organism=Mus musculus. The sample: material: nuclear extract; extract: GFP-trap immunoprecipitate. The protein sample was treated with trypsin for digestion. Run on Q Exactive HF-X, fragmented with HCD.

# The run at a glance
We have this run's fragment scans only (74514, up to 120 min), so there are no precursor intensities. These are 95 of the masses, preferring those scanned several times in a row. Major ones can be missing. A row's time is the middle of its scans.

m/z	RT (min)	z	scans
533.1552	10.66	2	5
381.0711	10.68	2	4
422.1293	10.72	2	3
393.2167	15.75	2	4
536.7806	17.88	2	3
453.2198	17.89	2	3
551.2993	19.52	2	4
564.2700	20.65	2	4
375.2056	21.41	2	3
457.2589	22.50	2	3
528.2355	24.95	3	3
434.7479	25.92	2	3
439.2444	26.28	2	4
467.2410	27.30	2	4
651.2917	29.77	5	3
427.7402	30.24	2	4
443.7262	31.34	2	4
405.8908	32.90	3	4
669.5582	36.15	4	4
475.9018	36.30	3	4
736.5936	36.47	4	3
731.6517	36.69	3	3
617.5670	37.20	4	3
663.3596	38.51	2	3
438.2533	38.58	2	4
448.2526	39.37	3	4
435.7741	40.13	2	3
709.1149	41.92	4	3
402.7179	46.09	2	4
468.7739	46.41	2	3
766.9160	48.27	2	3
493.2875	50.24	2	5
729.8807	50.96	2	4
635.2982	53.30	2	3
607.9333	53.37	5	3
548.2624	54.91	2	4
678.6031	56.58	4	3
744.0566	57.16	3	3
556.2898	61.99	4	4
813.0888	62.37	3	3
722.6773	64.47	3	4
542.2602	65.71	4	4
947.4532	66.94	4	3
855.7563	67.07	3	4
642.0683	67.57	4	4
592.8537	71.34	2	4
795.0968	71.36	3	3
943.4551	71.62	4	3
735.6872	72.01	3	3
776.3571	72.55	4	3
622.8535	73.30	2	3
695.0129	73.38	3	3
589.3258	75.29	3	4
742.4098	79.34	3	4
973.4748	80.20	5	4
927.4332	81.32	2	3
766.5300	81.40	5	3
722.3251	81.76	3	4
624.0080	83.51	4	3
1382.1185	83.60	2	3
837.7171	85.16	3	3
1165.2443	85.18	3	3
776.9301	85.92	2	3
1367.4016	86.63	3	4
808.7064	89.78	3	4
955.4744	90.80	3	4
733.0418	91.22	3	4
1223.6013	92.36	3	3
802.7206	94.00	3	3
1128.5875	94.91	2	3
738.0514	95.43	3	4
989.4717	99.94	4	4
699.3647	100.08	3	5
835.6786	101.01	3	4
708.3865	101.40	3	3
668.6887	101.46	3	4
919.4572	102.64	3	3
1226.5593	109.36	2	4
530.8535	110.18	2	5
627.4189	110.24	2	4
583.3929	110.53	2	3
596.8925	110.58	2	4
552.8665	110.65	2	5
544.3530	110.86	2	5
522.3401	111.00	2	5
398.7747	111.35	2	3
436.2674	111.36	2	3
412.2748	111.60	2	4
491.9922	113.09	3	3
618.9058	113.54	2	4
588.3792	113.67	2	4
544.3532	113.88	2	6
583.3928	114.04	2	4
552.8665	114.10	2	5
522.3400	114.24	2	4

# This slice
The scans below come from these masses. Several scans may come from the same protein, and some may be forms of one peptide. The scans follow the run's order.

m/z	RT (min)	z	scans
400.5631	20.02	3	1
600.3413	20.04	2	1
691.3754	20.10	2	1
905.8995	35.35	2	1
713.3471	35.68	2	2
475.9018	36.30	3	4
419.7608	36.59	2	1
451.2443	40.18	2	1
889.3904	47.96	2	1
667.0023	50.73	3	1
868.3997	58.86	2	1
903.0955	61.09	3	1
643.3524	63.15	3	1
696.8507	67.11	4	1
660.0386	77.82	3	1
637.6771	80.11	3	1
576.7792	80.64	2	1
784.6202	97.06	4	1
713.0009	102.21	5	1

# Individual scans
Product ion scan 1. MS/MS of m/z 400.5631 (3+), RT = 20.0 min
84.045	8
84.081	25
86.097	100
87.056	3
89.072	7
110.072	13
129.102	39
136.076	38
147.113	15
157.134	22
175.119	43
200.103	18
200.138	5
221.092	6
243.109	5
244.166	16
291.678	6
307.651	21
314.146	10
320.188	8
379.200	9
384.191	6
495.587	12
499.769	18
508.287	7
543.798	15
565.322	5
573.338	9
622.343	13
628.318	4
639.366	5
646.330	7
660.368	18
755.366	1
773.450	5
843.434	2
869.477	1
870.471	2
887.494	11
Putative peptide: LAQNLSSKNPK
Probability: 0.99
Protein: RecQ-like DNA helicase BLM (Blm, O88700)
Peak assignments:
* 84.045 = imm(Q-NH3)
* 84.081 = imm(K-NH3)
* 86.097 = imm(L/I)
* 87.056 = imm(N)
* 129.102 = y1-H2O
* 147.113 = y1
* 157.134 = a2
* 200.103 = int AQ
* 243.109 = int QN
* 244.166 = y2
* 314.146 = int AQN
* 499.769 = y9-NH3++
* 508.287 = y9++
* 543.798 = y10++
* 573.338 = y5
* 660.368 = y6
* 773.450 = y7
* 869.477 = y8-H2O
* 870.471 = y8-NH3
* 887.494 = y8

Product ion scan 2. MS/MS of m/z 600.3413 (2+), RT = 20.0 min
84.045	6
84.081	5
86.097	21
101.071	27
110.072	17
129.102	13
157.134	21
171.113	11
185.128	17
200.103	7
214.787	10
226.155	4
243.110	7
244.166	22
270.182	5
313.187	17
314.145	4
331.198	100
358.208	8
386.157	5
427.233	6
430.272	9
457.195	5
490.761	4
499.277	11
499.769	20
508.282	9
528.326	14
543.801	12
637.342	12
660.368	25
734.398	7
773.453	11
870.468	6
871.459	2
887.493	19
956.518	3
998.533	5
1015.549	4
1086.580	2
The same neutral mass as scan 1, in a different charge state and at about the same time. Recurring here: scan 1's y2, y6, y7, y8, y9++ and y10++.
Putative peptide: LAQNLSSKNPK
Probability: 0.99
Protein: RecQ-like DNA helicase BLM (Blm, O88700)
Peak assignments:
* 84.045 = imm(Q-NH3)
* 84.081 = imm(K-NH3)
* 86.097 = imm(L/I)
* 101.071 = imm(Q)
* 129.102 = y1-H2O
* 157.134 = a2
* 185.128 = b2
* 200.103 = int AQ
* 226.155 = y2-H2O
* 243.110 = int QN
* 244.166 = y2
* 313.187 = b3
* 314.145 = int AQN
* 358.208 = y3
* 427.233 = b4
* 499.277 = y9-H2O++
* 499.769 = y9-NH3++
* 508.282 = y9++
* 543.801 = y10++
* 660.368 = y6
* 773.453 = y7
* 870.468 = y8-NH3
* 887.493 = y8
* 956.518 = b9
* 998.533 = y9-NH3
* 1015.549 = y9
* 1086.580 = y10

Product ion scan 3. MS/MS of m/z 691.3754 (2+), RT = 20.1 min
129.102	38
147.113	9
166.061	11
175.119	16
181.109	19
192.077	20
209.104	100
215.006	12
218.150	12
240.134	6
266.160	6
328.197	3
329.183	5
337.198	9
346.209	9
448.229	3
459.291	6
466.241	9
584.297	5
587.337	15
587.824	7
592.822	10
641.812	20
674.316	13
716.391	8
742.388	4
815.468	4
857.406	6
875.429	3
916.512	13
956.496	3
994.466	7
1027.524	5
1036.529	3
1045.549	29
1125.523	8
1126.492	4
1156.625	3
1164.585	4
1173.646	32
Putative peptide: AHKETVEQLQAK
Probability: 0.99
Protein: Protein FAM76B (Fam76b, Q80XP8)
Peak assignments:
* 129.102 = y1-H2O
* 147.113 = y1
* 181.109 = a2
* 209.104 = b2
* 218.150 = y2
* 266.160 = int HK
* 328.197 = y3-H2O
* 329.183 = y3-NH3
* 337.198 = b3
* 346.209 = y3
* 448.229 = b4-H2O
* 459.291 = y4
* 466.241 = b4
* 716.391 = y6
* 815.468 = y7
* 916.512 = y8
* 1045.549 = y9
* 1156.625 = y10-NH3
* 1173.646 = y10

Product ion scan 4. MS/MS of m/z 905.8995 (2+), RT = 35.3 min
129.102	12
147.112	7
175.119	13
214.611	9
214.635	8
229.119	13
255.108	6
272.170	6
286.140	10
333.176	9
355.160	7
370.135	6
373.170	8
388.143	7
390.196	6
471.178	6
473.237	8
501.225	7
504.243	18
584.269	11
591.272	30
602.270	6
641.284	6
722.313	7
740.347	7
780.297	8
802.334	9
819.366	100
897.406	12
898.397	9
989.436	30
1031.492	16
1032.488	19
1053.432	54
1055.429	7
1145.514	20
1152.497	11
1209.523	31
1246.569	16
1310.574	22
Putative peptide: LDGSQTGVSM[Oxidation]PMSGNGEK
Probability: 0.99
Protein: Sal-like protein 4 (Sall4, Q8BX22)
Peak assignments:
* 129.102 = y1-H2O
* 147.112 = y1
* 229.119 = b2
* 286.140 = b3
* 333.176 = y3
* 355.160 = b4-H2O
* 373.170 = b4
* 388.143 = int DGSQ
* 473.237 = a5
* 501.225 = b5
* 504.243 = y5
* 584.269 = b6-H2O
* 591.272 = y6
* 602.270 = b6
* 641.284 = b7-H2O
* 722.313 = y7
* 740.347 = b8-H2O
* 802.334 = y8-NH3
* 819.366 = y8
* 989.436 = y10-CH4SO
* 1053.432 = y10
* 1152.497 = y11
* 1209.523 = y12
* 1246.569 = y13-CH4SO
* 1310.574 = y13

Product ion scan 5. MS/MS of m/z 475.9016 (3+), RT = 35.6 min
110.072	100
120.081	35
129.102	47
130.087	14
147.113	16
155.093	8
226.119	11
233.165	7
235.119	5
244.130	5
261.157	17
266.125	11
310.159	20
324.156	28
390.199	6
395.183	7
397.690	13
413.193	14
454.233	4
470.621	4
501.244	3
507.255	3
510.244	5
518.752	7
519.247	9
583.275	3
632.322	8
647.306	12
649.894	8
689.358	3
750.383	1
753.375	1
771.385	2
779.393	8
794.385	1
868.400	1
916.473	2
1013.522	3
Putative peptide: HQFPHFLEENK
Probability: 0.99
Protein: Sal-like protein 4 (Sall4, Q8BX22)
Peak assignments:
* 110.072 = imm(H)
* 120.081 = imm(F)
* 129.102 = y1-H2O
* 130.087 = y1-NH3
* 147.113 = y1
* 235.119 = int PH
* 244.130 = y2-NH3
* 261.157 = y2
* 266.125 = b2
* 324.156 = b5++
* 390.199 = y3
* 395.183 = b3-H2O
* 397.690 = b6++
* 413.193 = b3
* 454.233 = b7++
* 507.255 = y8++
* 510.244 = b4
* 518.752 = b8++
* 519.247 = int FLEE
* 583.275 = b9++
* 632.322 = y5
* 647.306 = b5
* 779.393 = y6

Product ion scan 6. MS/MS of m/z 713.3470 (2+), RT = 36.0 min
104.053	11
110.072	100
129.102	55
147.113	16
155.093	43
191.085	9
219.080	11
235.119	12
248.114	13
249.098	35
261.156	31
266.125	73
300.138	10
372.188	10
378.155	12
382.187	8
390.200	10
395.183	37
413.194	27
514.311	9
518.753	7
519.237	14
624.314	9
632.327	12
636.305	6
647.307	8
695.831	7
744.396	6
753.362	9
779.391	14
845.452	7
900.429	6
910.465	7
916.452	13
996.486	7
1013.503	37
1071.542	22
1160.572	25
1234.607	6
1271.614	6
Same neutral mass as scan 5, in a different charge state and at about the same time. Shared peaks include that scan's b3, b5, b8++, y1, y2, y3, y5 and y6.
Putative peptide: HQFPHFLEENK
Probability: 0.99
Protein: Sal-like protein 4 (Sall4, Q8BX22)
Peak assignments:
* 110.072 = imm(H)
* 129.102 = y1-H2O
* 147.113 = y1
* 235.119 = int PH
* 248.114 = b2-H2O
* 249.098 = b2-NH3
* 261.156 = y2
* 266.125 = b2
* 372.188 = y3-H2O
* 382.187 = int FPH
* 390.200 = y3
* 395.183 = b3-H2O
* 413.194 = b3
* 518.753 = b8++
* 519.237 = y4
* 624.314 = int PHFLE
* 632.327 = y5
* 636.305 = y10-NH3++
* 647.307 = b5
* 779.391 = y6
* 916.452 = y7
* 996.486 = y8-NH3
* 1013.503 = y8
* 1160.572 = y9
* 1271.614 = y10-NH3
Probably co-isolated: MSVTEGGIKYPETTEGGRPK, 3+, precursor 713.02. Ions: b2 219.080, y5 514.311, y7 744.396, y8 845.452, y10 1071.542, y11 1234.607

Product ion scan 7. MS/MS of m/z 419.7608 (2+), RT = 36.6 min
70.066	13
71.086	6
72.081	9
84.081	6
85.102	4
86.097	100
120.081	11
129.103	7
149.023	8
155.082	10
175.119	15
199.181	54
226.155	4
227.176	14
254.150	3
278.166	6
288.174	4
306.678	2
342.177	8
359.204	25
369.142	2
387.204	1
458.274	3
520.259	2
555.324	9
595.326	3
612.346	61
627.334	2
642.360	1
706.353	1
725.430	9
Putative peptide: ILGPVPSR
Probability: 0.99
Protein: dual-specificity kinase (Clk2, A0ABA7IXA3)
Peak assignments:
* 70.066 = imm(P)
* 72.081 = imm(V)
* 86.097 = imm(L/I)
* 155.082 = int GP
* 175.119 = y1
* 199.181 = a2
* 227.176 = b2
* 254.150 = int GPV
* 278.166 = y5++
* 306.678 = y6++
* 342.177 = y3-NH3
* 359.204 = y3
* 458.274 = y4
* 555.324 = y5
* 612.346 = y6
* 725.430 = y7

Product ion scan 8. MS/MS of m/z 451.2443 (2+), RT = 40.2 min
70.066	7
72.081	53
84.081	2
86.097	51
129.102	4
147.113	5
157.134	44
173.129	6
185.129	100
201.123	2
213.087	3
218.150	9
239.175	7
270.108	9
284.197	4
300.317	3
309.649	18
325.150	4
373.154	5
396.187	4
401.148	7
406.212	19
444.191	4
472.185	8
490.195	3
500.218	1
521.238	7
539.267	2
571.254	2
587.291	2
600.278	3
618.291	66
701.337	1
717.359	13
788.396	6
Putative peptide: LAVPDGMAK
Probability: 0.99
Protein: Sal-like protein 4 (Sall4, Q8BX22)
Peak assignments:
* 70.066 = imm(P)
* 72.081 = imm(V)
* 84.081 = imm(K-NH3)
* 86.097 = imm(L/I)
* 129.102 = y1-H2O
* 147.113 = y1
* 157.134 = a2
* 185.129 = b2
* 201.123 = y2-NH3
* 213.087 = int PD
* 218.150 = y2
* 270.108 = int PDG
* 284.197 = b3
* 309.649 = y6++
* 401.148 = int PDGM
* 406.212 = y4
* 472.185 = int PDGMA
* 521.238 = y5
* 600.278 = y6-H2O
* 618.291 = y6
* 717.359 = y7
* 788.396 = y8

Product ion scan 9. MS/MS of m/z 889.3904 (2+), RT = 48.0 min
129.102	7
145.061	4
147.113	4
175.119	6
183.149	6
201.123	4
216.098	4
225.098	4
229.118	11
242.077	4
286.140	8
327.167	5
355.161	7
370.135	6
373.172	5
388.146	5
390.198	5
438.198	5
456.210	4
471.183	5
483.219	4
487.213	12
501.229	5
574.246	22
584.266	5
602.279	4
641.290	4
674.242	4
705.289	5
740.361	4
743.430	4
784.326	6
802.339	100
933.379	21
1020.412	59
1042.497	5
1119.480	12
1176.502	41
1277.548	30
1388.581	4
Relative to scan 4, this peptide measures about 33.02 Da lighter. Shared peaks include scan 4's b2, b3, b4, b5, b6 and y1. Shifted by that mass: scan 4's y10 to 1020.412, y11 to 1119.480, y12 to 1176.502, y13 to 1277.548.
Putative peptide: LDGSQTGVSMPMSGN[Ammonia-loss]GEK
Probability: 0.70
Protein: Sal-like protein 4 (Sall4, Q8BX22), if the peptide is right
Peak assignments:
* 129.102 = y1-H2O
* 145.061 = int GS
* 147.113 = y1
* 201.123 = a2
* 216.098 = int SQ
* 229.118 = b2
* 242.077 = int SGN[Ammonia-loss]
* 286.140 = b3
* 355.161 = b4-H2O
* 373.172 = b4
* 388.146 = int DGSQ
* 483.219 = b5-H2O
* 487.213 = y5
* 501.229 = b5
* 574.246 = y6
* 584.266 = b6-H2O
* 602.279 = b6
* 641.290 = b7-H2O
* 705.289 = y7
* 740.361 = b8-H2O
* 784.326 = y8-H2O
* 802.339 = y8
* 933.379 = y9
* 1020.412 = y10
* 1119.480 = y11
* 1176.502 = y12
* 1277.548 = y13
* 1388.581 = y14-NH3

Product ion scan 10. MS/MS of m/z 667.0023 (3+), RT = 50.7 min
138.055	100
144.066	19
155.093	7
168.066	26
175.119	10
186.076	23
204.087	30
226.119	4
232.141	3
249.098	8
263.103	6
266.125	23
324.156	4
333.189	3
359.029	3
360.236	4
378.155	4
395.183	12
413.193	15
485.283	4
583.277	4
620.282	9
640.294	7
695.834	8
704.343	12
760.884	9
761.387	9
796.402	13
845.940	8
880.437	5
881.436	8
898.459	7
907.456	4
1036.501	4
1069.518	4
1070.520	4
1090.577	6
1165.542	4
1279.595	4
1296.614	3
Putative peptide: HQFPHFLEENKIAVS[Glycan:O-HexNAc1]
Probability: 0.90
Protein: Sal-like protein 4 (Sall4, Q8BX22)
Peak assignments:
* 138.055 = HexNAc fragment oxonium
* 144.066 = HexNAc fragment oxonium
* 168.066 = HexNAc-2H2O oxonium
* 186.076 = HexNAc-H2O oxonium
* 204.087 = HexNAc oxonium
* 249.098 = b2-NH3
* 266.125 = b2
* 324.156 = b5++
* 395.183 = b3-H2O
* 413.193 = b3
* 583.277 = b9++
* 640.294 = b10++
* 695.834 = b11-NH3++
* 704.343 = b11++
* 760.884 = b12++
* 761.387 = b12++ 13C
* 796.402 = b13++
* 845.940 = b14++
* 898.459 = Y0++
* 907.456 = b7
* 1036.501 = b8
* 1165.542 = b9
* 1279.595 = b10

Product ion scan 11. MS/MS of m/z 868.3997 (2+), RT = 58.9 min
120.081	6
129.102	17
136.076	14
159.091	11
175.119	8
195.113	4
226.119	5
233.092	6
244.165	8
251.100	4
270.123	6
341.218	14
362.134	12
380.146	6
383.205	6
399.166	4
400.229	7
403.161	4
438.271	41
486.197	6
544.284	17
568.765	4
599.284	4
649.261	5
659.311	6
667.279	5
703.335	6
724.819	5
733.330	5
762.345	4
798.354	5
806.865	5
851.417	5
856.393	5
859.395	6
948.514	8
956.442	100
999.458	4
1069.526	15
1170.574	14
Putative peptide: unidentified

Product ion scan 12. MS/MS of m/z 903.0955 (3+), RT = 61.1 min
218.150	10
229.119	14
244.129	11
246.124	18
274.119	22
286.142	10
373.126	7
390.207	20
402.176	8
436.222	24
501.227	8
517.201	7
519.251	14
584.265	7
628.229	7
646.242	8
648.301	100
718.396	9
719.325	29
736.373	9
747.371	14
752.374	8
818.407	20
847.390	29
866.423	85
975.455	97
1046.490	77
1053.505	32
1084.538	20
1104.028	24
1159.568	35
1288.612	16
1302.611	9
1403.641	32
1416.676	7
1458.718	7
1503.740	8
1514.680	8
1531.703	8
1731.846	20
Putative peptide: unknown

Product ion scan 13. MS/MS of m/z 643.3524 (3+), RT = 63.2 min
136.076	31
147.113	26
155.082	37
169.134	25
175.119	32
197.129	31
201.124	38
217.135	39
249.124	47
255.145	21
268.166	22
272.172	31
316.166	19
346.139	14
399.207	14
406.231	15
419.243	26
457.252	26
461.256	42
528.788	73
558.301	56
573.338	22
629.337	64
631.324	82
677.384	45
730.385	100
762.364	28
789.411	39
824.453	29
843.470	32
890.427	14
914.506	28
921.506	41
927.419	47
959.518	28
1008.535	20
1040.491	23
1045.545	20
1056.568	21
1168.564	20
Putative peptide: QKFPSVPVMALTATANPR
Probability: 0.99
Protein: RecQ-like DNA helicase BLM (Blm, O88700)
Peak assignments:
* 175.119 = y1
* 255.145 = y2-NH3
* 272.172 = y2
* 399.207 = int PVMA
* 457.252 = y4
* 558.301 = y5
* 629.337 = y6
* 730.385 = y7
* 843.470 = y8
* 914.506 = y9
* 1045.545 = y10

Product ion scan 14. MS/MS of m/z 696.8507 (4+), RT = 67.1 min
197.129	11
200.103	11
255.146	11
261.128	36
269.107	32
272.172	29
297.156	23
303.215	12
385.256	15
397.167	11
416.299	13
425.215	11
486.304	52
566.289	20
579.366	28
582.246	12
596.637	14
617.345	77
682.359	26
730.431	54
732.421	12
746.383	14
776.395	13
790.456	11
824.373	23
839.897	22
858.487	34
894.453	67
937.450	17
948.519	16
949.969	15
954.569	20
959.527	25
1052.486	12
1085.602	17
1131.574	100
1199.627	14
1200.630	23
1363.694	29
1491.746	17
Putative peptide: MHQGQLEIDKSPEGQFTQLMTLPR
Probability: 0.99
Protein: Phosphatidate cytidylyltransferase, mitochondrial (Tamm41, Q3TUH1)
Peak assignments:
* 255.146 = y2-NH3
* 269.107 = b2
* 272.172 = y2
* 385.256 = y3
* 397.167 = b3
* 486.304 = y4
* 582.246 = b5
* 617.345 = y5
* 730.431 = y6
* 824.373 = b7
* 839.897 = b15++
* 858.487 = y7
* 937.450 = b8
* 959.527 = y8
* 1052.486 = b9

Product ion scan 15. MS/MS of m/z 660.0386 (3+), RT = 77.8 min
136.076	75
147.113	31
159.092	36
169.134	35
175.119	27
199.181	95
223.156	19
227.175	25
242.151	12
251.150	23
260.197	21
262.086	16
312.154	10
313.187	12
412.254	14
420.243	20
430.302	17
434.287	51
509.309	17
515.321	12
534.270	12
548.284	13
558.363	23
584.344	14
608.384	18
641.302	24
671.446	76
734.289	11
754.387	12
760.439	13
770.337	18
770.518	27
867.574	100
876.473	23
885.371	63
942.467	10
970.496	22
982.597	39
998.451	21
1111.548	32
Putative peptide: IIKDGGPWEDPVLQAVLK
Probability: 0.99
Protein: Zinc finger protein 654 (Znf654, Q9DAU9)
Peak assignments:
* 147.113 = y1
* 159.092 = imm(W)
* 169.134 = b3-H2O++
* 199.181 = a2
* 227.175 = b2
* 242.151 = int LQ
* 260.197 = y2
* 312.154 = int DPV
* 313.187 = int LQA
* 412.254 = int VLQA
* 430.302 = y4
* 434.287 = y8++
* 509.309 = b5-H2O
* 558.363 = y5
* 584.344 = b6
* 671.446 = y6
* 770.518 = y7
* 867.574 = y8
* 876.473 = y16++
* 982.597 = y9
* 1111.548 = b10

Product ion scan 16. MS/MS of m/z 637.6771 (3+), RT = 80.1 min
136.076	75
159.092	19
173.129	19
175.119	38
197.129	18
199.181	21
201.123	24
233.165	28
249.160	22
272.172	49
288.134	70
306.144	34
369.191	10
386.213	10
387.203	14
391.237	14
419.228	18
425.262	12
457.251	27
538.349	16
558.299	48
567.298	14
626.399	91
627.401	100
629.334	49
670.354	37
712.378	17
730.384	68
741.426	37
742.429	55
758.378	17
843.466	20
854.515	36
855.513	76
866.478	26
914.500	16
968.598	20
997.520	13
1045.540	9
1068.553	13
Relative to scan 13, this peptide measures about 17.03 Da lighter. Shared peaks include that scan's y2, y4, y5, y6, y7, y8, y9 and y10.
Putative peptide: [Gln->pyro-Glu]-QKFPSVPVMALTATANPR
Probability: 0.99
Protein: RecQ-like DNA helicase BLM (Blm, O88700)
Peak assignments:
* 175.119 = y1
* 272.172 = y2
* 369.191 = b3-H2O
* 386.213 = y3
* 387.203 = b3
* 457.251 = y4
* 558.299 = y5
* 629.334 = y6
* 670.354 = b6
* 712.378 = y7-H2O
* 730.384 = y7
* 843.466 = y8
* 866.478 = b8
* 914.500 = y9
* 997.520 = b9
* 1045.540 = y10
* 1068.553 = b10

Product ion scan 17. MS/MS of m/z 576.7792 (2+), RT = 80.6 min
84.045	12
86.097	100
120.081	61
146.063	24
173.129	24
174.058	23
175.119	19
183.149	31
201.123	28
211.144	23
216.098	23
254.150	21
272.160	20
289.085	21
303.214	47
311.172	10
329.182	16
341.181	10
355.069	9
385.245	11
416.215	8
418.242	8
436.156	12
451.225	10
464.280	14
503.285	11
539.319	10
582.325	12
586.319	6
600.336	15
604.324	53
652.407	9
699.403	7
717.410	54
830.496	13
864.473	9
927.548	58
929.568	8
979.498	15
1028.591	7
Putative peptide: [Acetyl]-MDFLWDKR
Probability: 0.99
Protein: dual-specificity kinase (Clk2, A0ABA7IXA3)
Peak assignments:
* 86.097 = imm(L/I)
* 120.081 = imm(F)
* 146.063 = a1
* 174.058 = b1
* 175.119 = y1
* 289.085 = b2
* 303.214 = y2
* 418.242 = y3
* 436.156 = b3
* 604.324 = y4
* 717.410 = y5
* 864.473 = y6
* 979.498 = y7
Probably co-isolated: LSALSQVTPLLTNIEK, 3+, precursor 576.34. Ions: b2 201.123, b3 272.160, b4 385.245, y4 503.285, b6 600.336, b7 699.403, y7 830.496, y8 927.548

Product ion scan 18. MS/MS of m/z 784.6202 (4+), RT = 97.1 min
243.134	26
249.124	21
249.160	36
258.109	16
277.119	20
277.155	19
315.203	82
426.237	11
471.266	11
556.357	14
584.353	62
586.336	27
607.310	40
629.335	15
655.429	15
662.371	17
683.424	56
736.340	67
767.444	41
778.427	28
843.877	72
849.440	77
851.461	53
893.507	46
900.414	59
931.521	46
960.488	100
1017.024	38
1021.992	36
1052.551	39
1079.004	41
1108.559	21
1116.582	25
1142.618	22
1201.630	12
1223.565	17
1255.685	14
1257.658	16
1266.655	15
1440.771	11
Putative peptide: YLTSEAEDHHQLFDLIENMLEYEPAK
Probability: 0.90
Protein: dual-specificity kinase (Clk2, A0ABA7IXA3)
Peak assignments:
* 249.160 = a2
* 277.155 = b2
* 315.203 = y3
* 426.237 = y4-H2O
* 607.310 = y5
* 843.877 = b14++
* 849.440 = y7
* 900.414 = b15++
* 1223.565 = y10

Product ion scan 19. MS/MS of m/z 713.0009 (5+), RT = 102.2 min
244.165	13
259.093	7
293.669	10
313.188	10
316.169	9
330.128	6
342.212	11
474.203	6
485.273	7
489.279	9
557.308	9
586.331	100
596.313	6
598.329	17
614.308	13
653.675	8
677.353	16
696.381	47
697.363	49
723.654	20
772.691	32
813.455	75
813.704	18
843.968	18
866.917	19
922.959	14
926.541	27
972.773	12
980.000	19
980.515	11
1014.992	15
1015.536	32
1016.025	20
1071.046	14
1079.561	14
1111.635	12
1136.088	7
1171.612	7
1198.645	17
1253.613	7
Putative peptide: not identified

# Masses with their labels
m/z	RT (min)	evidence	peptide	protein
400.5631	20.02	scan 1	LAQNLSSKNPK	Blm
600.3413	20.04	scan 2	LAQNLSSKNPK	Blm
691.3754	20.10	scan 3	AHKETVEQLQAK	Fam76b
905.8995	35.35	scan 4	LDGSQTGVSM[Oxidation]PMSGNGEK	Sall4
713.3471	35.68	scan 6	HQFPHFLEENK	Sall4
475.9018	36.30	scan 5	HQFPHFLEENK	Sall4
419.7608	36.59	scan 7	ILGPVPSR	Clk2
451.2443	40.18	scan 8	LAVPDGMAK	Sall4
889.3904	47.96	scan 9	LDGSQTGVSMPMSGN[Ammonia-loss]GEK (uncertain)	Sall4, if the peptide is right
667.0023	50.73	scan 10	HQFPHFLEENKIAVS[Glycan:O-HexNAc1]	Sall4
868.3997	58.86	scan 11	unknown	-
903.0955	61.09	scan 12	unknown	-
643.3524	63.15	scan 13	QKFPSVPVMALTATANPR	Blm
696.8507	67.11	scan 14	MHQGQLEIDKSPEGQFTQLMTLPR	Tamm41
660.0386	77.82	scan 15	IIKDGGPWEDPVLQAVLK	Znf654
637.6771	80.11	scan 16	[Gln->pyro-Glu]-QKFPSVPVMALTATANPR	Blm
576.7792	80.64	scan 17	[Acetyl]-MDFLWDKR	Clk2
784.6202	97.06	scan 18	YLTSEAEDHHQLFDLIENMLEYEPAK	Clk2
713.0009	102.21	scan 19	unknown	-

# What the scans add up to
- Scans 1, 2, 13 and 16: 2 peptides of RecQ-like DNA helicase BLM (Blm, O88700). These scans cover residues 638-648 and 827-844 of its 1416 residues.
- Scans 4, 5, 6, 8 and 10: 4 peptides of Sal-like protein 4 (Sall4, Q8BX22). These scans cover residues 1026-1067 of its 1067 residues. Scan 9 may belong here too.
- Scans 7, 17 and 18: 3 peptides of dual-specificity kinase (Clk2, A0ABA7IXA3). These scans cover residues 1-8, 410-417 and 455-480 of its 514 residues.